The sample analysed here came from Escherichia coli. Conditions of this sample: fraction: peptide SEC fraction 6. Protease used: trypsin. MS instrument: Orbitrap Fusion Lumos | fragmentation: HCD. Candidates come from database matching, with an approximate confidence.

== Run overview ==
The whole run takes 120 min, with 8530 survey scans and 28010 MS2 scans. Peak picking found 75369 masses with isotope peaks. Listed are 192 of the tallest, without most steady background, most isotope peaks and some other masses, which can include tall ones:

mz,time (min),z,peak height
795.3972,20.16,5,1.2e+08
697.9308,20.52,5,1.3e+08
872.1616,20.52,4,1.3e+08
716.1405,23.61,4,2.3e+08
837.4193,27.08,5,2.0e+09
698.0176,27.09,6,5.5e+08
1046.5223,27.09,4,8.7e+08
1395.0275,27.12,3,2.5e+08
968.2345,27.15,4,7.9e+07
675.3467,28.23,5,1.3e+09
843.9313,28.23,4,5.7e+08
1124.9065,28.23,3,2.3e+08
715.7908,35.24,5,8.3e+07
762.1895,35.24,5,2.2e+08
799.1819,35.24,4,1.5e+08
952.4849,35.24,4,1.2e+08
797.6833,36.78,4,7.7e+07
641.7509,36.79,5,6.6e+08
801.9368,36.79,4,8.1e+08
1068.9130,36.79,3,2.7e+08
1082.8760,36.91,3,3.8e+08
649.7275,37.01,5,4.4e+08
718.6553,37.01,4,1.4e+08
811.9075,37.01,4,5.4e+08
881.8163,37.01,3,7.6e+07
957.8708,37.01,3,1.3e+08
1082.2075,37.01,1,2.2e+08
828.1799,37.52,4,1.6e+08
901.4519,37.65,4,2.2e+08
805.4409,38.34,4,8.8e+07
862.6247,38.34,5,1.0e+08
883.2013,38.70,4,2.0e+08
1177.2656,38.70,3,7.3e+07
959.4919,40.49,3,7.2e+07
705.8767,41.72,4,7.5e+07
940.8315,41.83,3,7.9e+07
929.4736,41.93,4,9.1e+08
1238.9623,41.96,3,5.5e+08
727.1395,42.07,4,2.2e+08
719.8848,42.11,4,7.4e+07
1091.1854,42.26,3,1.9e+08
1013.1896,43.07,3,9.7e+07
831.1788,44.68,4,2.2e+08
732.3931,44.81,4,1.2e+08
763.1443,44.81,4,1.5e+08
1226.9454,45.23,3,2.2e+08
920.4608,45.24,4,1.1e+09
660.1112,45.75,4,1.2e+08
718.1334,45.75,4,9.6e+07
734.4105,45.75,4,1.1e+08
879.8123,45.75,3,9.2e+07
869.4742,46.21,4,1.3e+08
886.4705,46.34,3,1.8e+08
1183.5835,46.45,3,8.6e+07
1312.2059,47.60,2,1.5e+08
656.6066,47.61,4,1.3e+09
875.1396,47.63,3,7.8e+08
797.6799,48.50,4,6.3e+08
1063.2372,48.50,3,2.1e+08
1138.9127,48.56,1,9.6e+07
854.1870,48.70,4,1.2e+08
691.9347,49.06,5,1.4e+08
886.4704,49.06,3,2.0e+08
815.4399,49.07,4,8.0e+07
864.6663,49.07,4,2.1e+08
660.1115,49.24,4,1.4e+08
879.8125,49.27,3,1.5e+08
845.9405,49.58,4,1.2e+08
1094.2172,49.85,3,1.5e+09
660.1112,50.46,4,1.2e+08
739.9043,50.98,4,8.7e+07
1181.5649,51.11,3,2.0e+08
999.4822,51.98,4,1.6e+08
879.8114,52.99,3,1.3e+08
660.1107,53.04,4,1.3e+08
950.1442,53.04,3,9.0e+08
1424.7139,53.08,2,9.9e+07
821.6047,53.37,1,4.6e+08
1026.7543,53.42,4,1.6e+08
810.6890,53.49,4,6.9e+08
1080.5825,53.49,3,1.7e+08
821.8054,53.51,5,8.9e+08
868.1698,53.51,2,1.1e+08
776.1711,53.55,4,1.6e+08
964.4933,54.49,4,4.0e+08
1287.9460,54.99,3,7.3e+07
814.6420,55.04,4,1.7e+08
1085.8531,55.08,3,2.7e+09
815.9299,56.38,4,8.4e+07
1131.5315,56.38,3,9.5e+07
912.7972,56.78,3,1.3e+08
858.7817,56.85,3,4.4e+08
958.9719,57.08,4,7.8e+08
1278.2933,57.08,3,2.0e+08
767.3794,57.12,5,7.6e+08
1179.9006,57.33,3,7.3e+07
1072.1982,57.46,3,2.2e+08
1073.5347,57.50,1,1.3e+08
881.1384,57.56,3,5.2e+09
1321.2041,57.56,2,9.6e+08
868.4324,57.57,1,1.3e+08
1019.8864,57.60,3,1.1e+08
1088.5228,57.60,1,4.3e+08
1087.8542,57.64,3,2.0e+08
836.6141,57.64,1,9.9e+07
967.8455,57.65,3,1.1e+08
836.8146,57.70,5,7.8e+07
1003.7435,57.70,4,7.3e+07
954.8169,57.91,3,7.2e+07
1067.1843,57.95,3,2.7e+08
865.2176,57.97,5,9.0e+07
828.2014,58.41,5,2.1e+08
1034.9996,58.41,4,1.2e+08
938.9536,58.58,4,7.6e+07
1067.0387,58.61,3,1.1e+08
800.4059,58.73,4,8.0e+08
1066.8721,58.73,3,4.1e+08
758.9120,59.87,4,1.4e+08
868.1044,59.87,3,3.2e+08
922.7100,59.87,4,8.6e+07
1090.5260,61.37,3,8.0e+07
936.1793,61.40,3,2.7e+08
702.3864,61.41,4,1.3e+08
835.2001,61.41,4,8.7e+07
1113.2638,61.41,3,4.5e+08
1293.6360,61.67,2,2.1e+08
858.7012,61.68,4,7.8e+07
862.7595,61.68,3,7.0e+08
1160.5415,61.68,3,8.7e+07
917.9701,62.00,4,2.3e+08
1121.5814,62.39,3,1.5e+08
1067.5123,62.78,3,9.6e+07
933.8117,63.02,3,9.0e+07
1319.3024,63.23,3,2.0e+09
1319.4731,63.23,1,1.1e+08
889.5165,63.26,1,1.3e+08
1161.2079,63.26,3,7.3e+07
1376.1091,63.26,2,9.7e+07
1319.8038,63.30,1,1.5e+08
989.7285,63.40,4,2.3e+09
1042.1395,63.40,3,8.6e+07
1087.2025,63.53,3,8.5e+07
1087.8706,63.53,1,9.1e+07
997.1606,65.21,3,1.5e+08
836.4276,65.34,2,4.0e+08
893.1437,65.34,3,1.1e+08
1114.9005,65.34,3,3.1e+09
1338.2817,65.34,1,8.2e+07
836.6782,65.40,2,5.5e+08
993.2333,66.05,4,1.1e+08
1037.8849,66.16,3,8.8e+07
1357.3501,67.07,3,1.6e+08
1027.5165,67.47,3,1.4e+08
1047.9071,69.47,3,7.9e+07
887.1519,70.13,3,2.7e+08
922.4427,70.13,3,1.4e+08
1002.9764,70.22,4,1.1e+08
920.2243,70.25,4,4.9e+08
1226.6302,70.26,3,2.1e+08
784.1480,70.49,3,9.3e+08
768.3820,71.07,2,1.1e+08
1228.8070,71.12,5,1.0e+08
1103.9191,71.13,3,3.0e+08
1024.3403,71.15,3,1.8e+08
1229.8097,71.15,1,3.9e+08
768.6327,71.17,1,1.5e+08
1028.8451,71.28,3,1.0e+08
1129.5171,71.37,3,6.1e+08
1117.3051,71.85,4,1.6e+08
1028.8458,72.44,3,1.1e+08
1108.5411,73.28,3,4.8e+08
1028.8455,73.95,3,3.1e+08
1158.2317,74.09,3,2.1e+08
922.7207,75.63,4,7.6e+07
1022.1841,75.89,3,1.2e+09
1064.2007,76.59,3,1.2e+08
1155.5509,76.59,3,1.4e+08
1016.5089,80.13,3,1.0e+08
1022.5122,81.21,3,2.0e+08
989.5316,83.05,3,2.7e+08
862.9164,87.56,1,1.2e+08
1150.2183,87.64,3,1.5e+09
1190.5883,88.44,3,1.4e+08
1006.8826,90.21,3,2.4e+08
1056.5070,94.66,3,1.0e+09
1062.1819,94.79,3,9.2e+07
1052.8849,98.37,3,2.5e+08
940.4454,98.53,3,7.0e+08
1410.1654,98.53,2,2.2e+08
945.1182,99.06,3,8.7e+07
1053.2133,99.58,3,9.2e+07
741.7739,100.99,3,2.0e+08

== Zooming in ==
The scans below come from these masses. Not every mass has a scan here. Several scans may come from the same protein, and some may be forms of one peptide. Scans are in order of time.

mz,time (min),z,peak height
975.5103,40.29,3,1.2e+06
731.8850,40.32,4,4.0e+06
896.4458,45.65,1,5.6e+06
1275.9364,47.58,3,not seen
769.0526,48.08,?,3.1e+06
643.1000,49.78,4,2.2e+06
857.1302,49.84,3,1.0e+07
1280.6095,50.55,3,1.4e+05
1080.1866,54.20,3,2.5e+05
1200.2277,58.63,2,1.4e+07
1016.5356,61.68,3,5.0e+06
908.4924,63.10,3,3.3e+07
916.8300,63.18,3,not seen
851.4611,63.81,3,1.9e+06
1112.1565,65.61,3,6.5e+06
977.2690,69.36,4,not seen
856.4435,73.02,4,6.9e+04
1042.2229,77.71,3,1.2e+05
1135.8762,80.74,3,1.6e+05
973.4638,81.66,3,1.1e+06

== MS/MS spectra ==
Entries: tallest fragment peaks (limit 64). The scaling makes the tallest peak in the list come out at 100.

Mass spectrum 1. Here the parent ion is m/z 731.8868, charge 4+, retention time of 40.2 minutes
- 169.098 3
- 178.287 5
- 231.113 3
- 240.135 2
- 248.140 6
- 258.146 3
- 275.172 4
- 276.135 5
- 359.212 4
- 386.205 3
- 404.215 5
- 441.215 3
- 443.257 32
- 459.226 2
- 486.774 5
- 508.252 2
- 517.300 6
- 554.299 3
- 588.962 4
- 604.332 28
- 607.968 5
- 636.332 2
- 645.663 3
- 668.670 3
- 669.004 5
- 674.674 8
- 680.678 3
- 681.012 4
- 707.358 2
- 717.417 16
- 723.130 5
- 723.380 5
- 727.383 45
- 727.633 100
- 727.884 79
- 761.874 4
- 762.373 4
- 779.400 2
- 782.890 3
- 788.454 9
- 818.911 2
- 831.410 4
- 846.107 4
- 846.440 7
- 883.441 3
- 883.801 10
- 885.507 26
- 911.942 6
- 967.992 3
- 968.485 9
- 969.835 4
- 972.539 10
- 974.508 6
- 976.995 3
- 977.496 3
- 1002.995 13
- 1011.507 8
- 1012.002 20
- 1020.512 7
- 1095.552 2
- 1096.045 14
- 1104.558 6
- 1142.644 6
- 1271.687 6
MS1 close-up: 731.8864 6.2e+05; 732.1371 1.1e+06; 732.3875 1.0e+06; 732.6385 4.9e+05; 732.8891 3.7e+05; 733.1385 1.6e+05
Candidate peptides: {"QFLSLMEKPDVDHIEGLSPAISIEQK": "99%"}
Ions assigned:
- 169.098 3 internal PA
- 178.287 5 n/a
- 231.113 3 n/a
- 240.135 2 n/a
- 248.140 6 a2
- 258.146 3 y2-17
- 275.172 4 y2
- 276.135 5 b2
- 359.212 4 y6^2
- 386.205 3 y3-18
- 404.215 5 y3
- 441.215 3 n/a
- 443.257 32 y8^2
- 459.226 2 b4-17
- 486.774 5 y9^2
- 508.252 2 n/a
- 517.300 6 y4
- 554.299 3 n/a
- 588.962 4 n/a
- 604.332 28 y5
- 607.968 5 n/a
- 636.332 2 n/a
- 645.663 3 n/a
- 668.670 3 n/a
- 669.004 5 n/a
- 674.674 8 n/a
- 680.678 3 b18^3
- 681.012 4 b18^3+i
- 707.358 2 n/a
- 717.417 16 y6
- 723.130 5 n/a
- 723.380 5 n/a
- 727.383 45 prec-18^4
- 727.633 100 prec-17^4
- 727.884 79 prec-17^4+i
- 761.874 4 b13-18^2
- 762.373 4 b13-17^2
- 779.400 2 y21^3
- 782.890 3 n/a
- 788.454 9 y7
- 818.911 2 b14-17^2
- 831.410 4 b7-18
- 846.107 4 y23^3
- 846.440 7 y23^3+i
- 883.441 3 n/a
- 883.801 10 y24^3
- 885.507 26 y8
- 911.942 6 b16-17^2
- 967.992 3 b17-18^2
- 968.485 9 b17-17^2
- 969.835 4 n/a
- 972.539 10 y9
- 974.508 6 y18^2
- 976.995 3 b17^2
- 977.496 3 b17^2+i
- 1002.995 13 n/a
- 1011.507 8 b18-18^2
- 1012.002 20 b18-17^2
- 1020.512 7 b18^2
- 1095.552 2 b20-18^2
- 1096.045 14 b20-17^2
- 1104.558 6 b20^2
- 1142.644 6 y11
- 1271.687 6 y12

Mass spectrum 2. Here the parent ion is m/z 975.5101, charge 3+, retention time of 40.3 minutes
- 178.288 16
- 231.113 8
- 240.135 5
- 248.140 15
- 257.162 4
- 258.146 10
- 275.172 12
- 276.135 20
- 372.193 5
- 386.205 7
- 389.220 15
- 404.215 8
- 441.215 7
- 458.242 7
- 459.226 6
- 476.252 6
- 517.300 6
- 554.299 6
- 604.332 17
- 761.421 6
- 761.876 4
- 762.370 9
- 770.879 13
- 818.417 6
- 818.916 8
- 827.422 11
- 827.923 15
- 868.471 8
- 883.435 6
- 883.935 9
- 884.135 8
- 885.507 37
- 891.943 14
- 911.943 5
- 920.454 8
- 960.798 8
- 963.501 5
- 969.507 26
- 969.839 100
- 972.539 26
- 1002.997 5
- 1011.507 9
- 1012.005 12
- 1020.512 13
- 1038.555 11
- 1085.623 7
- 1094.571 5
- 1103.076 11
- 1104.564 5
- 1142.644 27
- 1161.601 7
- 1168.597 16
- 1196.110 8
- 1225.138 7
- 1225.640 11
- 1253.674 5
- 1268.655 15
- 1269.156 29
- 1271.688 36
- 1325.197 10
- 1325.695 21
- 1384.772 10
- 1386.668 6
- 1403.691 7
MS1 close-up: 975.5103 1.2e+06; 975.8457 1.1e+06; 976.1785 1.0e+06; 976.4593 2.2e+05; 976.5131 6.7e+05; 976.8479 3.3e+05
Same neutral mass as scan 1, in a different charge state and at about the same time. The peaks in common include that scan's y2, y3, y4, y5, y8, y9, y11 and y12.
Candidate peptides: {"QFLSLMEKPDVDHIEGLSPAISIEQK": "99%"}
Ions assigned:
- 178.288 16 n/a
- 231.113 8 n/a
- 240.135 5 n/a
- 248.140 15 a2
- 257.162 4 y2-18
- 258.146 10 y2-17
- 275.172 12 y2
- 276.135 20 b2
- 372.193 5 b3-17
- 386.205 7 y3-18
- 389.220 15 b3
- 404.215 8 y3
- 441.215 7 n/a
- 458.242 7 b4-18
- 459.226 6 b4-17
- 476.252 6 b4
- 517.300 6 y4
- 554.299 6 n/a
- 604.332 17 y5
- 761.421 6 y14^2
- 761.876 4 b13-18^2
- 762.370 9 b13-17^2
- 770.879 13 b13^2
- 818.417 6 b14-18^2
- 818.916 8 b14-18^2+i
- 827.422 11 b14^2
- 827.923 15 b14^2+i
- 868.471 8 y16^2
- 883.435 6 b15-17^2
- 883.935 9 b15-17^2+i
- 884.135 8 n/a
- 885.507 37 y8
- 891.943 14 b15^2
- 911.943 5 b16-17^2
- 920.454 8 b16^2
- 960.798 8 n/a
- 963.501 5 n/a
- 969.507 26 prec-18^3
- 969.839 100 prec-17^3
- 972.539 26 y9
- 1002.997 5 n/a
- 1011.507 9 b18-18^2
- 1012.005 12 b18-17^2
- 1020.512 13 b18^2
- 1038.555 11 y19^2
- 1085.623 7 y10
- 1094.571 5 y20-17^2
- 1103.076 11 y20^2
- 1104.564 5 b20^2
- 1142.644 27 y11
- 1161.601 7 n/a
- 1168.597 16 y21^2
- 1196.110 8 b22-17^2
- 1225.138 7 y22^2
- 1225.640 11 y22^2+i
- 1253.674 5 y12-18
- 1268.655 15 y23^2
- 1269.156 29 y23^2+i
- 1271.688 36 y12
- 1325.197 10 y24^2
- 1325.695 21 y24^2+i
- 1384.772 10 y13
- 1386.668 6 b12-17
- 1403.691 7 b12

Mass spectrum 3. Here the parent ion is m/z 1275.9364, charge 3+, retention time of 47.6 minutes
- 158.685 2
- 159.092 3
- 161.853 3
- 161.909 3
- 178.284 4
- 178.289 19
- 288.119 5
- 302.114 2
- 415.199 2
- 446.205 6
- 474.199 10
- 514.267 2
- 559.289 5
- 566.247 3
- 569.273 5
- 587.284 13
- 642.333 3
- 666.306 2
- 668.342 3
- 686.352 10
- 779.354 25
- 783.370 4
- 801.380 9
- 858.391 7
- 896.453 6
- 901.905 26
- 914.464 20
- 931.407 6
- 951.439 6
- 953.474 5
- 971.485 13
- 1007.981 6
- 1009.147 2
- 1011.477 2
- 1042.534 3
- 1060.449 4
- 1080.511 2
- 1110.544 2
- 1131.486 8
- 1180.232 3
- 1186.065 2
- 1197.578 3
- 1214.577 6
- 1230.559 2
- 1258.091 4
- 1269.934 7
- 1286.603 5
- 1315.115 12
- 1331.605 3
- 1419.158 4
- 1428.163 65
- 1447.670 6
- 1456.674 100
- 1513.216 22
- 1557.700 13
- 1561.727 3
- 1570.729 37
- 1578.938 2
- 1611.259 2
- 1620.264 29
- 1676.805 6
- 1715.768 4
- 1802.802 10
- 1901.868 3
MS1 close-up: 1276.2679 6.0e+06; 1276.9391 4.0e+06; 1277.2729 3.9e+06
Candidate peptides: {"TADWIVDLGPEGGSGGGEILVSGTPETVAEC[Carbamidomethyl]EASHTAR": "99%"}
Ions assigned:
- 158.685 2 n/a
- 159.092 3 immonium W
- 161.853 3 n/a
- 161.909 3 n/a
- 178.284 4 n/a
- 178.289 19 n/a
- 288.119 5 b3
- 302.114 2 internal DW
- 415.199 2 internal DWI
- 446.205 6 a4
- 474.199 10 b4
- 514.267 2 internal DWIV
- 559.289 5 a5
- 566.247 3 y10^2
- 569.273 5 b5-18
- 587.284 13 b5
- 642.333 3 y6
- 666.306 2 y12^2
- 668.342 3 b6-18
- 686.352 10 b6
- 779.354 25 y14^2
- 783.370 4 b7-18
- 801.380 9 b7
- 858.391 7 y16^2
- 896.453 6 b8-18
- 901.905 26 y17^2
- 914.464 20 b8
- 931.407 6 y8
- 951.439 6 y18^2
- 953.474 5 b9-18
- 971.485 13 b9
- 1007.981 6 y19^2
- 1009.147 2 n/a
- 1011.477 2 n/a
- 1042.534 3 n/a
- 1060.449 4 y9
- 1080.511 2 n/a
- 1110.544 2 n/a
- 1131.486 8 y10
- 1180.232 3 y35^3
- 1186.065 2 y23^2
- 1197.578 3 b11
- 1214.577 6 y24^2
- 1230.559 2 y11
- 1258.091 4 y25^2
- 1269.934 7 prec-18^3
- 1286.603 5 y26^2
- 1315.115 12 y27^2
- 1331.605 3 y12
- 1419.158 4 y29-18^2
- 1428.163 65 y29^2
- 1447.670 6 y30-18^2
- 1456.674 100 y30^2
- 1513.216 22 y31^2
- 1557.700 13 y14
- 1561.727 3 y32-18^2
- 1570.729 37 y32^2
- 1578.938 2 n/a
- 1611.259 2 y33-18^2
- 1620.264 29 y33^2
- 1676.805 6 y34^2
- 1715.768 4 y16
- 1802.802 10 y17
- 1901.868 3 y18

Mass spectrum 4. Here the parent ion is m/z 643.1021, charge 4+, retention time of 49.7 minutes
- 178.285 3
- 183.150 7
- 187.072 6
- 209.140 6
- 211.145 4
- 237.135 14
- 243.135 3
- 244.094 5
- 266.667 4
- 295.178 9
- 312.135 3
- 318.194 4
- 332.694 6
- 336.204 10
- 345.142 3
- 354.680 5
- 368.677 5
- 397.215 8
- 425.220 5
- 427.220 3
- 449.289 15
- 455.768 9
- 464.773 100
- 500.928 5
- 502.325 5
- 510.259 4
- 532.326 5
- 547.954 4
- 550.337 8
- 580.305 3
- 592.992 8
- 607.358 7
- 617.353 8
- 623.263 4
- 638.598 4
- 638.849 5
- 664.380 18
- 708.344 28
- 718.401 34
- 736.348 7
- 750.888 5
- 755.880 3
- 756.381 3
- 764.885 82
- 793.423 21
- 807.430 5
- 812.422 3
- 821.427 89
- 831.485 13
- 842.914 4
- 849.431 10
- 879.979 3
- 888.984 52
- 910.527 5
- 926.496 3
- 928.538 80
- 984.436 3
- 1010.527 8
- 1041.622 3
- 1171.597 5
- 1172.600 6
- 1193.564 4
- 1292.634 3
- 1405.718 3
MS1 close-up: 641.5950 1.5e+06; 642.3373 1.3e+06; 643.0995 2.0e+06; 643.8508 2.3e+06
Candidate peptides: {"HVVITGGEPC[Carbamidomethyl]IHDLLPLTDLLEK": "99%"}
Ions assigned:
- 178.285 3 n/a
- 183.150 7 internal LP-28
- 187.072 6 internal GE
- 209.140 6 a2
- 211.145 4 internal LP
- 237.135 14 b2
- 243.135 3 internal LE
- 244.094 5 internal GGE
- 266.667 4 b5-18^2
- 295.178 9 b6-18^2
- 312.135 3 n/a
- 318.194 4 b3-18
- 332.694 6 b7^2
- 336.204 10 b3
- 345.142 3 internal TGGE
- 354.680 5 n/a
- 368.677 5 n/a
- 397.215 8 b8^2
- 425.220 5 n/a
- 427.220 3 internal PLTD
- 449.289 15 b4
- 455.768 9 y8-18^2
- 464.773 100 y8^2
- 500.928 5 n/a
- 502.325 5 y4
- 510.259 4 b14^3
- 532.326 5 b5-18
- 547.954 4 b15^3
- 550.337 8 b5
- 580.305 3 b16^3
- 592.992 8 y15^3
- 607.358 7 b6
- 617.353 8 y5
- 623.263 4 internal PC[Carbamidomethyl]IHD
- 638.598 4 prec-18^4
- 638.849 5 prec-17^4
- 664.380 18 b7
- 708.344 28 b13^2
- 718.401 34 y6
- 736.348 7 internal PC[Carbamidomethyl]IHDL
- 750.888 5 n/a
- 755.880 3 b14-18^2
- 756.381 3 b14-18^2+i
- 764.885 82 b14^2
- 793.423 21 b8
- 807.430 5 n/a
- 812.422 3 b15-18^2
- 821.427 89 b15^2
- 831.485 13 y7
- 842.914 4 n/a
- 849.431 10 n/a
- 879.979 3 y15-18^2
- 888.984 52 y15^2
- 910.527 5 y8-18
- 926.496 3 b17^2
- 928.538 80 y8
- 984.436 3 n/a
- 1010.527 8 y18^2
- 1041.622 3 y9
- 1171.597 5 n/a
- 1172.600 6 n/a
- 1193.564 4 n/a
- 1292.634 3 n/a
- 1405.718 3 n/a

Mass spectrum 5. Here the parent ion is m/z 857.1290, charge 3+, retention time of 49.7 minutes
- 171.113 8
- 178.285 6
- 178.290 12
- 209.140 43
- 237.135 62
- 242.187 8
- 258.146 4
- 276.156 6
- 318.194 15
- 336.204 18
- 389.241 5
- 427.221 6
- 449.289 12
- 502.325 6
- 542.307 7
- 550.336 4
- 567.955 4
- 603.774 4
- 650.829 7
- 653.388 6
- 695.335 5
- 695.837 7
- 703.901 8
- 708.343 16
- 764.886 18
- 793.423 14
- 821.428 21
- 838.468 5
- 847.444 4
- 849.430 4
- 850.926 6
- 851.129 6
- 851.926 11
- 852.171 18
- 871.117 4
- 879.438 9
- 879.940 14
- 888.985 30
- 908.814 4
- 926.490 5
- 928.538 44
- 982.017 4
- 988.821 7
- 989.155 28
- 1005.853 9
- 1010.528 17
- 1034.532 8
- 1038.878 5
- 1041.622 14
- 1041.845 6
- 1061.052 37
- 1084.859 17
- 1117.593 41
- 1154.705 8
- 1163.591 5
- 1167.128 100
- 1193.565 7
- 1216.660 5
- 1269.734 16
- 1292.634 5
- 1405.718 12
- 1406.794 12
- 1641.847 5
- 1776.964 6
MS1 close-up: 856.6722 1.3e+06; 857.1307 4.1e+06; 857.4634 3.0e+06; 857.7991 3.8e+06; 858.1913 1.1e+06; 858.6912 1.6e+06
The same neutral mass as scan 4, in a different charge state and at about the same time. Shared peaks include scan 4's b14^2, b15^2, b17^2, y4, y8, y9, y15^2 and y18^2.
Candidate peptides: {"HVVITGGEPC[Carbamidomethyl]IHDLLPLTDLLEK": "99%"}
Ions assigned:
- 171.113 8 n/a
- 178.285 6 n/a
- 178.290 12 n/a
- 209.140 43 a2
- 237.135 62 b2
- 242.187 8 n/a
- 258.146 4 y2-18
- 276.156 6 y2
- 318.194 15 b3-18
- 336.204 18 b3
- 389.241 5 y3
- 427.221 6 internal PLTD
- 449.289 12 b4
- 502.325 6 y4
- 542.307 7 n/a
- 550.336 4 b5
- 567.955 4 n/a
- 603.774 4 n/a
- 650.829 7 b12^2
- 653.388 6 internal PLTDLL
- 695.335 5 n/a
- 695.837 7 n/a
- 703.901 8 y12^2
- 708.343 16 b13^2
- 764.886 18 b14^2
- 793.423 14 b8
- 821.428 21 b15^2
- 838.468 5 n/a
- 847.444 4 n/a
- 849.430 4 n/a
- 850.926 6 n/a
- 851.129 6 prec-18^3
- 851.926 11 n/a
- 852.171 18 n/a
- 871.117 4 n/a
- 879.438 9 n/a
- 879.940 14 n/a
- 888.985 30 y15^2
- 908.814 4 n/a
- 926.490 5 b17^2
- 928.538 44 y8
- 982.017 4 y17^2
- 988.821 7 n/a
- 989.155 28 n/a
- 1005.853 9 n/a
- 1010.528 17 y18^2
- 1034.532 8 b19^2
- 1038.878 5 n/a
- 1041.622 14 y9
- 1041.845 6 n/a
- 1061.052 37 y19^2
- 1084.859 17 n/a
- 1117.593 41 y20^2
- 1154.705 8 y10
- 1163.591 5 b11
- 1167.128 100 y21^2
- 1193.565 7 n/a
- 1216.660 5 y22^2
- 1269.734 16 y11
- 1292.634 5 n/a
- 1405.718 12 n/a
- 1406.794 12 y12
- 1641.847 5 b15
- 1776.964 6 y15

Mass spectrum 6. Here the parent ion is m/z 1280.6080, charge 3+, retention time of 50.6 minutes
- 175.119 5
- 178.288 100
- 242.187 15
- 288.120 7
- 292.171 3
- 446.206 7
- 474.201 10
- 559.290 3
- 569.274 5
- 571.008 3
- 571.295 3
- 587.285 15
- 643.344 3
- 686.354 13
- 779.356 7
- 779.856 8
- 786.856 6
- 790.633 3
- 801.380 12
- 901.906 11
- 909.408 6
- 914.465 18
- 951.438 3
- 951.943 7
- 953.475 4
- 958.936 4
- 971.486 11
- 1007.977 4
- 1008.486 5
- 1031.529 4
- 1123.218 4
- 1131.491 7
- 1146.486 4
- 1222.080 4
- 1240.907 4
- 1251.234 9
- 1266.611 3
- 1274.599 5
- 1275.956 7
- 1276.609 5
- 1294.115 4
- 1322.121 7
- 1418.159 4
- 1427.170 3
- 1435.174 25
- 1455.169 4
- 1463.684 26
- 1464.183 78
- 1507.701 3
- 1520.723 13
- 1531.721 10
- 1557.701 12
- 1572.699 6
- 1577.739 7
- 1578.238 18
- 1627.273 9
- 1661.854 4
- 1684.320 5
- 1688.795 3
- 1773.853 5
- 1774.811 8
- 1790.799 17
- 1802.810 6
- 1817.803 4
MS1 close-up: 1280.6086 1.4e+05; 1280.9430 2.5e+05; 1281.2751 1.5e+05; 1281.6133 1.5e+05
Candidate peptides: {"TADWIVDLGPEGGSGGGE[Methyl]ILVSGTPETVAEC[Carbamidomethyl]EASHTAR": "30%"}
Ions assigned:
- 175.119 5 y1
- 178.288 100 n/a
- 242.187 15 n/a
- 288.120 7 b3
- 292.171 3 n/a
- 446.206 7 a4
- 474.201 10 b4
- 559.290 3 a5
- 569.274 5 b5-18
- 571.008 3 n/a
- 571.295 3 y5
- 587.285 15 b5
- 643.344 3 n/a
- 686.354 13 b6
- 779.356 7 y14^2
- 779.856 8 y14^2+i
- 786.856 6 n/a
- 790.633 3 n/a
- 801.380 12 b7
- 901.906 11 y17^2
- 909.408 6 n/a
- 914.465 18 b8
- 951.438 3 y18^2
- 951.943 7 y18^2+i
- 953.475 4 b9-18
- 958.936 4 n/a
- 971.486 11 b9
- 1007.977 4 y19^2
- 1008.486 5 y19^2+i
- 1031.529 4 n/a
- 1123.218 4 n/a
- 1131.491 7 y10
- 1146.486 4 n/a
- 1222.080 4 n/a
- 1240.907 4 n/a
- 1251.234 9 n/a
- 1266.611 3 n/a
- 1274.599 5 prec-18^3
- 1275.956 7 n/a
- 1276.609 5 n/a
- 1294.115 4 n/a
- 1322.121 7 y27^2
- 1418.159 4 n/a
- 1427.170 3 n/a
- 1435.174 25 y29^2
- 1455.169 4 y30-17^2
- 1463.684 26 y30^2
- 1464.183 78 y30^2+i
- 1507.701 3 n/a
- 1520.723 13 n/a
- 1531.721 10 n/a
- 1557.701 12 y14
- 1572.699 6 n/a
- 1577.739 7 y32^2
- 1578.238 18 y32^2+i
- 1627.273 9 y33^2
- 1661.854 4 n/a
- 1684.320 5 n/a
- 1688.795 3 n/a
- 1773.853 5 n/a
- 1774.811 8 n/a
- 1790.799 17 n/a
- 1802.810 6 y17
- 1817.803 4 n/a

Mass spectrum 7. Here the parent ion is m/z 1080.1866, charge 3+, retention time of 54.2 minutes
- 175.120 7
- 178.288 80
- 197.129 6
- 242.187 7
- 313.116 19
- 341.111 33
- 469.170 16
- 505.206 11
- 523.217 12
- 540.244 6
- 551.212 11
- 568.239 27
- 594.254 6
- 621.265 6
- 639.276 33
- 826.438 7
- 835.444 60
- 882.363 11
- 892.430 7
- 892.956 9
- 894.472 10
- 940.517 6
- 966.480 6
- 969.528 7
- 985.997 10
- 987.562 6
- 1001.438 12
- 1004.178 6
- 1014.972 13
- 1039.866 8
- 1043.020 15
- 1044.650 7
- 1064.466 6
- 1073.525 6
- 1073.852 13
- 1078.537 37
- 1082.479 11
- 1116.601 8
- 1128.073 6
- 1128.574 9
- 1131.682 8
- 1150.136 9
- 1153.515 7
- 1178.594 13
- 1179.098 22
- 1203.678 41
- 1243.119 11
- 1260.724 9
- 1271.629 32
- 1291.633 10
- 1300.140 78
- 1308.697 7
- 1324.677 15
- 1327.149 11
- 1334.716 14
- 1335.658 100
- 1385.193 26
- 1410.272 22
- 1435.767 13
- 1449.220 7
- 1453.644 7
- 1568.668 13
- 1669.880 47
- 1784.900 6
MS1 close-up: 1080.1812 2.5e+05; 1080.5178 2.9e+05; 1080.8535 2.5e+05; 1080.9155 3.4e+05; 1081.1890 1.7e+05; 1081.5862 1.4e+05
Candidate peptides: no peptide assigned

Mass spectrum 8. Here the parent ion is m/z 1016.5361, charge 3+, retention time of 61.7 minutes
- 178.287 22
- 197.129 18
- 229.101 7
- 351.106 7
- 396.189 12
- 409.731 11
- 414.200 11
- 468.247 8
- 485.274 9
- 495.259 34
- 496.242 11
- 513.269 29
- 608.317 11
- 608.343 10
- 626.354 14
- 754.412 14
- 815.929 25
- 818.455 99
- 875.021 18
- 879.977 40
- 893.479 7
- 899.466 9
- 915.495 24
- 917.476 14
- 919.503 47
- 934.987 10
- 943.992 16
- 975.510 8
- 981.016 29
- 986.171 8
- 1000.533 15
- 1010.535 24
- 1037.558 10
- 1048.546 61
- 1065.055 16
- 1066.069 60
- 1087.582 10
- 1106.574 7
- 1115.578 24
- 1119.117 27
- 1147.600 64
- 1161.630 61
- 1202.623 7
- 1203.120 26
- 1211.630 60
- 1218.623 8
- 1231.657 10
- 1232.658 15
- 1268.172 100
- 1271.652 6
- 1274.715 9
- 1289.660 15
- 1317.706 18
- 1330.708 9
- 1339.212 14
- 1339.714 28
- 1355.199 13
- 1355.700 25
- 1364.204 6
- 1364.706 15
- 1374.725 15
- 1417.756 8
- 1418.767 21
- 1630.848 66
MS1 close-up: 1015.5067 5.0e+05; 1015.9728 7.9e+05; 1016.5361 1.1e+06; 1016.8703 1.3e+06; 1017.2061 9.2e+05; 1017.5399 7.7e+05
Candidate peptides: unknown

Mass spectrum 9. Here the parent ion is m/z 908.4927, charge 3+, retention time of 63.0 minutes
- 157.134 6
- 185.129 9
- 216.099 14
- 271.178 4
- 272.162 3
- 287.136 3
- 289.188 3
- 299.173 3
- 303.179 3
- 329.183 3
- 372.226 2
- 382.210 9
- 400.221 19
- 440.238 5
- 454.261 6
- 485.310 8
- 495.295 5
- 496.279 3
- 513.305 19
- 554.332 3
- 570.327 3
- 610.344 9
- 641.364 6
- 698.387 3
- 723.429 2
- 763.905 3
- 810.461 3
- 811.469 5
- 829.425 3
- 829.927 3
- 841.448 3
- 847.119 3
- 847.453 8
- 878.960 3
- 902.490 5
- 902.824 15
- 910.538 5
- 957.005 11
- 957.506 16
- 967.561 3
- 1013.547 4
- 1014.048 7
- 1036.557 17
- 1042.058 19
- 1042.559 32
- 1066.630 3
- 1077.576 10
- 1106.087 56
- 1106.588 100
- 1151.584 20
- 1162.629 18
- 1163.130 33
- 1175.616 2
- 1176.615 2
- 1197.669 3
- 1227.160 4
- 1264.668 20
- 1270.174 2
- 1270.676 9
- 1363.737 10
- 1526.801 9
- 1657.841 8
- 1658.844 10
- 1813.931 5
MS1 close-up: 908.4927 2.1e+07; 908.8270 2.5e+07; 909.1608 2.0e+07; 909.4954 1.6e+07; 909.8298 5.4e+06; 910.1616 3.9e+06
Candidate peptides: {"LASQIGAGLVGVMYVLDEPSIGLHQR": "99%"}
Ions assigned:
- 157.134 6 a2
- 185.129 9 b2
- 216.099 14 internal SQ
- 271.178 4 n/a
- 272.162 3 b3
- 287.136 3 internal ASQ
- 289.188 3 n/a
- 299.173 3 internal QIG
- 303.179 3 y2
- 329.183 3 internal SQI
- 372.226 2 a4
- 382.210 9 b4-18
- 400.221 19 b4
- 440.238 5 y3
- 454.261 6 y8^2
- 485.310 8 a5
- 495.295 5 b5-18
- 496.279 3 b5-17
- 513.305 19 b5
- 554.332 3 n/a
- 570.327 3 b6
- 610.344 9 y5
- 641.364 6 b7
- 698.387 3 b8
- 723.429 2 y6
- 763.905 3 y13^2
- 810.461 3 y7
- 811.469 5 b9
- 829.425 3 y14^2
- 829.927 3 y14^2+i
- 841.448 3 n/a
- 847.119 3 y24^3
- 847.453 8 y24^3+i
- 878.960 3 y15^2
- 902.490 5 prec-18^3
- 902.824 15 prec-17^3
- 910.538 5 b10
- 957.005 11 y17^2
- 957.506 16 y17^2+i
- 967.561 3 b11
- 1013.547 4 y18^2
- 1014.048 7 y18^2+i
- 1036.557 17 y9
- 1042.058 19 y19^2
- 1042.559 32 y19^2+i
- 1066.630 3 b12
- 1077.576 10 y20^2
- 1106.087 56 y21^2
- 1106.588 100 y21^2+i
- 1151.584 20 y10
- 1162.629 18 y22^2
- 1163.130 33 y22^2+i
- 1175.616 2 n/a
- 1176.615 2 n/a
- 1197.669 3 b13
- 1227.160 4 n/a
- 1264.668 20 y11
- 1270.174 2 y24^2
- 1270.676 9 n/a
- 1363.737 10 y12
- 1526.801 9 y13
- 1657.841 8 y14
- 1658.844 10 y14+i
- 1813.931 5 y16

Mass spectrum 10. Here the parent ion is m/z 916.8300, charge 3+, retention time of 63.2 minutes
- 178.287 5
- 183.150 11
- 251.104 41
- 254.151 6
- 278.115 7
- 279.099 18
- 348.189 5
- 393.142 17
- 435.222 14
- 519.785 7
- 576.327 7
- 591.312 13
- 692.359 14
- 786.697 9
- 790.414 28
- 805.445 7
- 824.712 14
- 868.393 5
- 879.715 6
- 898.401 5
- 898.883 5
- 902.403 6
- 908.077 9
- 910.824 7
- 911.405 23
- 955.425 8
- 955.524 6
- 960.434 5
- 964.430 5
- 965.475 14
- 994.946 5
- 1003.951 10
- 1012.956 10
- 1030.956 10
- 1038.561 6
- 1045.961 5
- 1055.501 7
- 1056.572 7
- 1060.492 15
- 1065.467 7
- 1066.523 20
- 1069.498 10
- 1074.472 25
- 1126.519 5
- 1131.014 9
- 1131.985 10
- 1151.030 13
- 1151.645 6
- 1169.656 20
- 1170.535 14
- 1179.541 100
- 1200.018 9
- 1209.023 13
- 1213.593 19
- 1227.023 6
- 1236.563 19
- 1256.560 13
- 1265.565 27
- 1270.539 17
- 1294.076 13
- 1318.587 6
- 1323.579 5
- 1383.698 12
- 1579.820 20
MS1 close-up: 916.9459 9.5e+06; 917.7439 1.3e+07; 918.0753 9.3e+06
Candidate peptides: {"GNNLKDVTLTLPVGLFTC[Carbamidomethyl]ITGVSGSGK": "90%"}
Ions assigned:
- 178.287 5 n/a
- 183.150 11 n/a
- 251.104 41 n/a
- 254.151 6 internal PVG
- 278.115 7 n/a
- 279.099 18 n/a
- 348.189 5 y4
- 393.142 17 n/a
- 435.222 14 y5
- 519.785 7 b10-18^2
- 576.327 7 b11-18^2
- 591.312 13 y7
- 692.359 14 y8
- 786.697 9 n/a
- 790.414 28 y16^2
- 805.445 7 y9
- 824.712 14 n/a
- 868.393 5 n/a
- 879.715 6 n/a
- 898.401 5 n/a
- 898.883 5 n/a
- 902.403 6 n/a
- 908.077 9 n/a
- 910.824 7 prec-18^3
- 911.405 23 n/a
- 955.425 8 n/a
- 955.524 6 b9
- 960.434 5 n/a
- 964.430 5 n/a
- 965.475 14 y10
- 994.946 5 n/a
- 1003.951 10 n/a
- 1012.956 10 n/a
- 1030.956 10 n/a
- 1038.561 6 b10-18
- 1045.961 5 n/a
- 1055.501 7 n/a
- 1056.572 7 b10
- 1060.492 15 n/a
- 1065.467 7 n/a
- 1066.523 20 y11
- 1069.498 10 n/a
- 1074.472 25 n/a
- 1126.519 5 n/a
- 1131.014 9 n/a
- 1131.985 10 n/a
- 1151.030 13 n/a
- 1151.645 6 b11-18
- 1169.656 20 b11
- 1170.535 14 n/a
- 1179.541 100 n/a
- 1200.018 9 n/a
- 1209.023 13 n/a
- 1213.593 19 y12
- 1227.023 6 n/a
- 1236.563 19 n/a
- 1256.560 13 n/a
- 1265.565 27 n/a
- 1270.539 17 n/a
- 1294.076 13 n/a
- 1318.587 6 n/a
- 1323.579 5 n/a
- 1383.698 12 y14
- 1579.820 20 y16

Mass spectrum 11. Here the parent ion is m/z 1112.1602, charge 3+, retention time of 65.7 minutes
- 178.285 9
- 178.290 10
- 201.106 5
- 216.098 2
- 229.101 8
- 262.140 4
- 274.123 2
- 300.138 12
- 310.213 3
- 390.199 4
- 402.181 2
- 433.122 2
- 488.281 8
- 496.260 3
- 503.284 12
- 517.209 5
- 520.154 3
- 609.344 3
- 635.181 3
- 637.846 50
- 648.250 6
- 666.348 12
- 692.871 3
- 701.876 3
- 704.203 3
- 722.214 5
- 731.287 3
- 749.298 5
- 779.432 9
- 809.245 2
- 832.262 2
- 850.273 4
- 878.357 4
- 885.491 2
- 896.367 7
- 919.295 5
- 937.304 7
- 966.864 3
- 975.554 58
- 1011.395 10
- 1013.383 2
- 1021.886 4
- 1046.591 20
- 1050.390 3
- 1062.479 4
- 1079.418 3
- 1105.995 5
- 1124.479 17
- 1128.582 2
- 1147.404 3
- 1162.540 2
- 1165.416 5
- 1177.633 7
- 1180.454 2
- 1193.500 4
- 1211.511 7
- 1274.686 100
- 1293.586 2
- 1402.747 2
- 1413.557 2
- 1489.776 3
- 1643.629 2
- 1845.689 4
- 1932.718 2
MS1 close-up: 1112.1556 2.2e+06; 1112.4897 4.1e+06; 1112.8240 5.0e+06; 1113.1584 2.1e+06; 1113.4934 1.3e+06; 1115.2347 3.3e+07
Candidate peptides: {"MAAQDMTFDLSSDDDSDSQPMAPVLYLQDK": "99%"}
Ions assigned:
- 178.285 9 n/a
- 178.290 10 n/a
- 201.106 5 internal PM-28
- 216.098 2 internal SQ
- 229.101 8 internal PM
- 262.140 4 y2
- 274.123 2 b3
- 300.138 12 internal PMA
- 310.213 3 internal PVL
- 390.199 4 y3
- 402.181 2 b4
- 433.122 2 internal SDDD
- 488.281 8 y8^2
- 496.260 3 internal PMAPV
- 503.284 12 y4
- 517.209 5 b5
- 520.154 3 n/a
- 609.344 3 internal PMAPVL
- 635.181 3 n/a
- 637.846 50 y11^2
- 648.250 6 b6
- 666.348 12 y5
- 692.871 3 y12-18^2
- 701.876 3 y12^2
- 704.203 3 n/a
- 722.214 5 n/a
- 731.287 3 b7-18
- 749.298 5 b7
- 779.432 9 y6
- 809.245 2 n/a
- 832.262 2 n/a
- 850.273 4 n/a
- 878.357 4 b8-18
- 885.491 2 n/a
- 896.367 7 b8
- 919.295 5 n/a
- 937.304 7 n/a
- 966.864 3 n/a
- 975.554 58 y8
- 1011.395 10 b9
- 1013.383 2 n/a
- 1021.886 4 n/a
- 1046.591 20 y9
- 1050.390 3 n/a
- 1062.479 4 y19^2
- 1079.418 3 n/a
- 1105.995 5 y20^2
- 1124.479 17 b10
- 1128.582 2 n/a
- 1147.404 3 n/a
- 1162.540 2 y21^2
- 1165.416 5 n/a
- 1177.633 7 y10
- 1180.454 2 n/a
- 1193.500 4 b11-18
- 1211.511 7 b11
- 1274.686 100 y11
- 1293.586 2 y23^2
- 1402.747 2 y12
- 1413.557 2 n/a
- 1489.776 3 y13
- 1643.629 2 b15
- 1845.689 4 b17
- 1932.718 2 b18

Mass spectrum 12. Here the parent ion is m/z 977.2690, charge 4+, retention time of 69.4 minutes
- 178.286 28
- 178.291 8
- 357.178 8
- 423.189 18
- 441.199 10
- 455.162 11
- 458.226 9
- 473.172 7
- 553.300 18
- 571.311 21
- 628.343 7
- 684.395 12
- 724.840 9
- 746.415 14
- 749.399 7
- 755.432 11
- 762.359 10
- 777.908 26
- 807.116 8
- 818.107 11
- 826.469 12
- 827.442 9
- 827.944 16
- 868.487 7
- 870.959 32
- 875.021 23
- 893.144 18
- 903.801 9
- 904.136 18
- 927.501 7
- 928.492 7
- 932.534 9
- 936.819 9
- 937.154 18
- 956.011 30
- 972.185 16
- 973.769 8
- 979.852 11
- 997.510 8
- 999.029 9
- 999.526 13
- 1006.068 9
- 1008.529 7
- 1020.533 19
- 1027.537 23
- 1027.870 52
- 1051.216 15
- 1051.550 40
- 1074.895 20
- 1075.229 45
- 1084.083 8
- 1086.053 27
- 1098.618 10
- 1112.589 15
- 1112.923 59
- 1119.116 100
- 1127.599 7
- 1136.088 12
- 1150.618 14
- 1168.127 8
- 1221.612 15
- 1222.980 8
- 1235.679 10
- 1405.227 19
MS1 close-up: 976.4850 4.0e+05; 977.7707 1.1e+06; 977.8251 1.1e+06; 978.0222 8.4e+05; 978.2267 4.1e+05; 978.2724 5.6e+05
Candidate peptides: {"AGIDTIIAAGSKPGVIGDVMEGISVGTLFHAQATPLENR": "99%"}
Ions assigned:
- 178.286 28 n/a
- 178.291 8 n/a
- 357.178 8 b4
- 423.189 18 n/a
- 441.199 10 n/a
- 455.162 11 n/a
- 458.226 9 b5
- 473.172 7 n/a
- 553.300 18 b6-18
- 571.311 21 b6
- 628.343 7 y5
- 684.395 12 b7
- 724.840 9 n/a
- 746.415 14 n/a
- 749.399 7 y13^2
- 755.432 11 b8
- 762.359 10 n/a
- 777.908 26 y14^2
- 807.116 8 n/a
- 818.107 11 n/a
- 826.469 12 b9
- 827.442 9 y15^2
- 827.944 16 y15^2+i
- 868.487 7 b19^2
- 870.959 32 y16^2
- 875.021 23 n/a
- 893.144 18 n/a
- 903.801 9 n/a
- 904.136 18 n/a
- 927.501 7 y17^2
- 928.492 7 y8
- 932.534 9 n/a
- 936.819 9 y27^3
- 937.154 18 y27^3+i
- 956.011 30 y18^2
- 972.185 16 n/a
- 973.769 8 n/a
- 979.852 11 n/a
- 997.510 8 n/a
- 999.029 9 n/a
- 999.526 13 y9
- 1006.068 9 n/a
- 1008.529 7 y29^3
- 1020.533 19 y19^2
- 1027.537 23 y30^3
- 1027.870 52 y30^3+i
- 1051.216 15 y31^3
- 1051.550 40 y31^3+i
- 1074.895 20 y32^3
- 1075.229 45 y32^3+i
- 1084.083 8 n/a
- 1086.053 27 y20^2
- 1098.618 10 b12
- 1112.589 15 y33^3
- 1112.923 59 n/a
- 1119.116 100 n/a
- 1127.599 7 n/a
- 1136.088 12 n/a
- 1150.618 14 n/a
- 1168.127 8 b25-17^2
- 1221.612 15 y23^2
- 1222.980 8 n/a
- 1235.679 10 n/a
- 1405.227 19 n/a

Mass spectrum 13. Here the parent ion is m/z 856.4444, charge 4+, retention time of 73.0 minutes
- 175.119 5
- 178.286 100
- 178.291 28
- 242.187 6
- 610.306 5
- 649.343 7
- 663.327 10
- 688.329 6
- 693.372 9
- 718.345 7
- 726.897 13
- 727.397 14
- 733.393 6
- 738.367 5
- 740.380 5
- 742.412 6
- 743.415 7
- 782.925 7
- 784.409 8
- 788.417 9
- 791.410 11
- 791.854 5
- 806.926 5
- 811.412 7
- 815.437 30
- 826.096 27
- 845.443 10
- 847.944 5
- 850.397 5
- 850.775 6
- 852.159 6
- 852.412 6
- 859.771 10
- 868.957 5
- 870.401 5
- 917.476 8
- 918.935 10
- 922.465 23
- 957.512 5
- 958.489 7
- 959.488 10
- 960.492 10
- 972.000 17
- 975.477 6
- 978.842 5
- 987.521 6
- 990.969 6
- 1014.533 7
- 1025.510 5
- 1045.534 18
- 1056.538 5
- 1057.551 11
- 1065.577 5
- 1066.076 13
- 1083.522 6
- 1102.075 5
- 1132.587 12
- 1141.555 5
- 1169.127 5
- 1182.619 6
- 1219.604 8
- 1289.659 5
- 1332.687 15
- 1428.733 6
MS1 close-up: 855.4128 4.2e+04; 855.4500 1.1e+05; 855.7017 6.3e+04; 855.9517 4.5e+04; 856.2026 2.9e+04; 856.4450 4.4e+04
Candidate peptides: {"TAVSEPLFPNYLFVEFDPEVIHTTTINATR via the M+1 peak": "90%"}
Ions assigned:
- 175.119 5 y1
- 178.286 100 n/a
- 178.291 28 n/a
- 242.187 6 n/a
- 610.306 5 n/a
- 649.343 7 n/a
- 663.327 10 n/a
- 688.329 6 n/a
- 693.372 9 n/a
- 718.345 7 n/a
- 726.897 13 y13^2
- 727.397 14 y13^2+i
- 733.393 6 n/a
- 738.367 5 n/a
- 740.380 5 n/a
- 742.412 6 n/a
- 743.415 7 n/a
- 782.925 7 n/a
- 784.409 8 y14^2
- 788.417 9 n/a
- 791.410 11 n/a
- 791.854 5 n/a
- 806.926 5 n/a
- 811.412 7 n/a
- 815.437 30 n/a
- 826.096 27 n/a
- 845.443 10 b8
- 847.944 5 n/a
- 850.397 5 n/a
- 850.775 6 n/a
- 852.159 6 n/a
- 852.412 6 n/a
- 859.771 10 y22^3
- 868.957 5 n/a
- 870.401 5 n/a
- 917.476 8 n/a
- 918.935 10 n/a
- 922.465 23 y16^2
- 957.512 5 n/a
- 958.489 7 n/a
- 959.488 10 n/a
- 960.492 10 n/a
- 972.000 17 y17^2
- 975.477 6 n/a
- 978.842 5 y25^3
- 987.521 6 n/a
- 990.969 6 n/a
- 1014.533 7 y9
- 1025.510 5 n/a
- 1045.534 18 y18^2
- 1056.538 5 b10
- 1057.551 11 b10+i
- 1065.577 5 n/a
- 1066.076 13 n/a
- 1083.522 6 n/a
- 1102.075 5 y19^2
- 1132.587 12 n/a
- 1141.555 5 n/a
- 1169.127 5 n/a
- 1182.619 6 n/a
- 1219.604 8 b11
- 1289.659 5 n/a
- 1332.687 15 b12
- 1428.733 6 n/a

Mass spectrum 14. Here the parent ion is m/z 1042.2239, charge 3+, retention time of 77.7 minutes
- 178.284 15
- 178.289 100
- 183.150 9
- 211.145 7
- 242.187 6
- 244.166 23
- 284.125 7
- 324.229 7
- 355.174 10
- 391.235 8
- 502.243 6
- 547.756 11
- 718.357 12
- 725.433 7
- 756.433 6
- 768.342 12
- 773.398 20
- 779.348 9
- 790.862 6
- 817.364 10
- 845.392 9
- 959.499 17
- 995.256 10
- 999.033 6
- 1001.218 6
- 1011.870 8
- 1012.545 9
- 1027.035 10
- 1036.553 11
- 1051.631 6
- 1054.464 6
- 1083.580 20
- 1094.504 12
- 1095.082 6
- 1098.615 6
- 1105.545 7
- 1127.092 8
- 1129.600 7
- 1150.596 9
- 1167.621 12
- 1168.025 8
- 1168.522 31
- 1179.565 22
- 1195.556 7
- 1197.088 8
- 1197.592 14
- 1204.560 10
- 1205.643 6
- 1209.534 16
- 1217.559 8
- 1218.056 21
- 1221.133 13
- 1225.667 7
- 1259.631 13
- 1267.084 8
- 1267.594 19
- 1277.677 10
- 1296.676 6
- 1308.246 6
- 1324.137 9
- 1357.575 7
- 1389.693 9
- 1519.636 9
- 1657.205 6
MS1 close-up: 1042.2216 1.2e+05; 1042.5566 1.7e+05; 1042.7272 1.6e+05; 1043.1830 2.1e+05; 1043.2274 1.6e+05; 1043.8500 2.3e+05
Candidate peptides: {"AGIDTIIAAGSKPGVIGDVMEGISVGTLFHAQ": "90%"}
Ions assigned:
- 178.284 15 n/a
- 178.289 100 n/a
- 183.150 9 n/a
- 211.145 7 n/a
- 242.187 6 n/a
- 244.166 23 n/a
- 284.125 7 n/a
- 324.229 7 n/a
- 355.174 10 y3
- 391.235 8 n/a
- 502.243 6 y4
- 547.756 11 n/a
- 718.357 12 n/a
- 725.433 7 n/a
- 756.433 6 n/a
- 768.342 12 n/a
- 773.398 20 y7
- 779.348 9 n/a
- 790.862 6 n/a
- 817.364 10 n/a
- 845.392 9 n/a
- 959.499 17 y9
- 995.256 10 n/a
- 999.033 6 n/a
- 1001.218 6 n/a
- 1011.870 8 n/a
- 1012.545 9 n/a
- 1027.035 10 b22^2
- 1036.553 11 prec-17^3
- 1051.631 6 n/a
- 1054.464 6 n/a
- 1083.580 20 b23^2
- 1094.504 12 n/a
- 1095.082 6 n/a
- 1098.615 6 b12
- 1105.545 7 n/a
- 1127.092 8 b24^2
- 1129.600 7 y11
- 1150.596 9 n/a
- 1167.621 12 b25-18^2
- 1168.025 8 n/a
- 1168.522 31 n/a
- 1179.565 22 n/a
- 1195.556 7 n/a
- 1197.088 8 n/a
- 1197.592 14 n/a
- 1204.560 10 n/a
- 1205.643 6 n/a
- 1209.534 16 n/a
- 1217.559 8 n/a
- 1218.056 21 n/a
- 1221.133 13 y25^2
- 1225.667 7 n/a
- 1259.631 13 n/a
- 1267.084 8 n/a
- 1267.594 19 n/a
- 1277.677 10 y26^2
- 1296.676 6 n/a
- 1308.246 6 n/a
- 1324.137 9 n/a
- 1357.575 7 n/a
- 1389.693 9 y13
- 1519.636 9 n/a
- 1657.205 6 n/a

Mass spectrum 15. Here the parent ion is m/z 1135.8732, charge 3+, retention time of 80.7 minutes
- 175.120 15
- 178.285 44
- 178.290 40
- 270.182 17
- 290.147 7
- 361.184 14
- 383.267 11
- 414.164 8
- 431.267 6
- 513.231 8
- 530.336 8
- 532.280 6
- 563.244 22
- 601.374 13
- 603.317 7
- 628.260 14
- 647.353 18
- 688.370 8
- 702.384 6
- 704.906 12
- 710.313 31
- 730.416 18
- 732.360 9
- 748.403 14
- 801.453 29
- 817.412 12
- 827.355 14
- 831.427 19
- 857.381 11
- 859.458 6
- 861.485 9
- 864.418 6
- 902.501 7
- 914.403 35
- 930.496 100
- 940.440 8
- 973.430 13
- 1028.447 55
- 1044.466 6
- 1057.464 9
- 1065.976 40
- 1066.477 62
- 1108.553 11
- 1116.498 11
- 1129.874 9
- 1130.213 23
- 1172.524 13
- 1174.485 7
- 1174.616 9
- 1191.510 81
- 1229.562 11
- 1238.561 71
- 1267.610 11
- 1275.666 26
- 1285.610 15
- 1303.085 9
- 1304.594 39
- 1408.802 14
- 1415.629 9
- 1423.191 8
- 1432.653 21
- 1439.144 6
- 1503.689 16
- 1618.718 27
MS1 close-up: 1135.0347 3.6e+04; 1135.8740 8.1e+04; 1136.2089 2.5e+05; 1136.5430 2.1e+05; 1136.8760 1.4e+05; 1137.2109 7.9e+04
Candidate peptides: {"VVAIFAEAEPFTPSDNVDAQLYNGFFSDADR": "99%"}
Ions assigned:
- 175.120 15 y1
- 178.285 44 n/a
- 178.290 40 n/a
- 270.182 17 b3
- 290.147 7 y2
- 361.184 14 y3
- 383.267 11 b4
- 414.164 8 internal PSDN
- 431.267 6 internal VAIF
- 513.231 8 internal PSDNV
- 530.336 8 b5
- 532.280 6 n/a
- 563.244 22 y5
- 601.374 13 b6
- 603.317 7 n/a
- 628.260 14 internal PSDNVD
- 647.353 18 n/a
- 688.370 8 n/a
- 702.384 6 n/a
- 704.906 12 n/a
- 710.313 31 y6
- 730.416 18 b7
- 732.360 9 n/a
- 748.403 14 n/a
- 801.453 29 b8
- 817.412 12 n/a
- 827.355 14 n/a
- 831.427 19 n/a
- 857.381 11 y7
- 859.458 6 n/a
- 861.485 9 n/a
- 864.418 6 n/a
- 902.501 7 a9
- 914.403 35 y8
- 930.496 100 b9
- 940.440 8 n/a
- 973.430 13 n/a
- 1028.447 55 y9
- 1044.466 6 n/a
- 1057.464 9 y19-17^2
- 1065.976 40 y19^2
- 1066.477 62 y19^2+i
- 1108.553 11 n/a
- 1116.498 11 y20^2
- 1129.874 9 prec-18^3
- 1130.213 23 prec-18^3+i
- 1172.524 13 n/a
- 1174.485 7 y10-17
- 1174.616 9 b11
- 1191.510 81 y10
- 1229.562 11 y22-18^2
- 1238.561 71 y22^2
- 1267.610 11 n/a
- 1275.666 26 b12
- 1285.610 15 n/a
- 1303.085 9 y23^2
- 1304.594 39 y11
- 1408.802 14 n/a
- 1415.629 9 y12-17
- 1423.191 8 n/a
- 1432.653 21 y12
- 1439.144 6 n/a
- 1503.689 16 y13
- 1618.718 27 y14

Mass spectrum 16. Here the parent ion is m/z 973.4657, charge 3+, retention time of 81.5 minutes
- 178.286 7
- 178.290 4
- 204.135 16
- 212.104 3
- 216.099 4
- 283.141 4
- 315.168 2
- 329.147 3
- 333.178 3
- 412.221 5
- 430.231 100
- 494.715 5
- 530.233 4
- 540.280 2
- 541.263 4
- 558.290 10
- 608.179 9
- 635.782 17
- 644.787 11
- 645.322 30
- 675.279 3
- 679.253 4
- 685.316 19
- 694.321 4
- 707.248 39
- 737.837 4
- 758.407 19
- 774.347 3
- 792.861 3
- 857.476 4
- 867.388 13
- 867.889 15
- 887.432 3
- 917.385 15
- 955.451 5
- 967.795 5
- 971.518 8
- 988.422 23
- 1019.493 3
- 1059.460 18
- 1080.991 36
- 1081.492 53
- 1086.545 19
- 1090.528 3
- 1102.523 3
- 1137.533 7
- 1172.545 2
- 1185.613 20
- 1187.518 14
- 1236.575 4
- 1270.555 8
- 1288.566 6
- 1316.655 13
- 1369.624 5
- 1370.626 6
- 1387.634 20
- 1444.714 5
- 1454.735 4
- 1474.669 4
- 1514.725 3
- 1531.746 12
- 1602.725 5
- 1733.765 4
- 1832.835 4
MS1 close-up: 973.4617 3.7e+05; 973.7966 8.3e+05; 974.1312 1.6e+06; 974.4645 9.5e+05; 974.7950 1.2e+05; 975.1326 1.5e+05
Candidate peptides: {"C[Pyro-carbamidomethyl]PDHDVPLAAQTVSQMVDNVLSQPEGK": "70%"}
Ions assigned:
- 178.286 7 n/a
- 178.290 4 n/a
- 204.135 16 y2
- 212.104 3 n/a
- 216.099 4 internal SQ
- 283.141 4 n/a
- 315.168 2 y3-18
- 329.147 3 internal VDN
- 333.178 3 y3
- 412.221 5 y4-18
- 430.231 100 y4
- 494.715 5 b9^2
- 530.233 4 b10^2
- 540.280 2 y5-18
- 541.263 4 y5-17
- 558.290 10 y5
- 608.179 9 b5
- 635.782 17 b12-18^2
- 644.787 11 b12^2
- 645.322 30 y6
- 675.279 3 n/a
- 679.253 4 a6
- 685.316 19 b13-18^2
- 694.321 4 b13^2
- 707.248 39 b6
- 737.837 4 b14^2
- 758.407 19 y7
- 774.347 3 n/a
- 792.861 3 b15-18^2
- 857.476 4 y8
- 867.388 13 b16^2
- 867.889 15 b16^2+i
- 887.432 3 n/a
- 917.385 15 b8
- 955.451 5 n/a
- 967.795 5 prec-17^3
- 971.518 8 y9
- 988.422 23 b9
- 1019.493 3 n/a
- 1059.460 18 b10
- 1080.991 36 b20^2
- 1081.492 53 b20^2+i
- 1086.545 19 y10
- 1090.528 3 n/a
- 1102.523 3 n/a
- 1137.533 7 b21^2
- 1172.545 2 b22-17^2
- 1185.613 20 y11
- 1187.518 14 b11
- 1236.575 4 b23-17^2
- 1270.555 8 b12-18
- 1288.566 6 b12
- 1316.655 13 y12
- 1369.624 5 b13-18
- 1370.626 6 b13-18+i
- 1387.634 20 b13
- 1444.714 5 y13
- 1454.735 4 n/a
- 1474.669 4 b14
- 1514.725 3 y14-17
- 1531.746 12 y14
- 1602.725 5 b15
- 1733.765 4 b16
- 1832.835 4 b17

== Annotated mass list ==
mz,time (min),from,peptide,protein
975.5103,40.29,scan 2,QFLSLMEKPDVDHIEGLSPAISIEQK,uvrA
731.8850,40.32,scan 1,QFLSLMEKPDVDHIEGLSPAISIEQK,uvrA
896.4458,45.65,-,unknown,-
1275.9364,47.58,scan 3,TADWIVDLGPEGGSGGGEILVSGTPETVAEC[Carbamidomethyl]EASHTAR,uvrA
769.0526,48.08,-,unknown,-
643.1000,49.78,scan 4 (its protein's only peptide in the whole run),HVVITGGEPC[Carbamidomethyl]IHDLLPLTDLLEK,queE (rests on one peptide)
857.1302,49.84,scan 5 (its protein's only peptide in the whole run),HVVITGGEPC[Carbamidomethyl]IHDLLPLTDLLEK,queE (rests on one peptide)
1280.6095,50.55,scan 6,TADWIVDLGPEGGSGGGE[Methyl]ILVSGTPETVAEC[Carbamidomethyl]EASHTAR (only a guess),"uvrA, if the peptide is right"
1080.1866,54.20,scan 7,unknown,-
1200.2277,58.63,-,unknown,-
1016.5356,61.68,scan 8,unknown,-
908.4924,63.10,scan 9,LASQIGAGLVGVMYVLDEPSIGLHQR,uvrA
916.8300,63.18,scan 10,GNNLKDVTLTLPVGLFTC[Carbamidomethyl]ITGVSGSGK,uvrA
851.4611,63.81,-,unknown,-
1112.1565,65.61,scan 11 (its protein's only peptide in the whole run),MAAQDMTFDLSSDDDSDSQPMAPVLYLQDK,rpoH (rests on one peptide)
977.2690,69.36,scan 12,AGIDTIIAAGSKPGVIGDVMEGISVGTLFHAQATPLENR,proB
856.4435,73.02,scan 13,TAVSEPLFPNYLFVEFDPEVIHTTTINATR via the M+1 peak,rfaH
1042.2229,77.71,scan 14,AGIDTIIAAGSKPGVIGDVMEGISVGTLFHAQ,proB
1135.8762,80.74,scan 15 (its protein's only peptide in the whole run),VVAIFAEAEPFTPSDNVDAQLYNGFFSDADR,sbcB (rests on one peptide)
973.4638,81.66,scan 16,C[Pyro-carbamidomethyl]PDHDVPLAAQTVSQMVDNVLSQPEGK (uncertain),"uvrA, if the peptide is right"

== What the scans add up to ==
- Scans 1, 2, 3, 9 and 10: 4 peptides of UvrABC system protein A (uvrA, Q8X5U9). These scans cover residues 63-88, 497-522, 620-646 and 897-934 of its 940 residues. Scans 6 and 16 may belong here too.
- Scans 12 and 14: 2 peptides of Glutamate 5-kinase (proB, P0A7B7). These scans cover residues 227-265 of its 367 residues.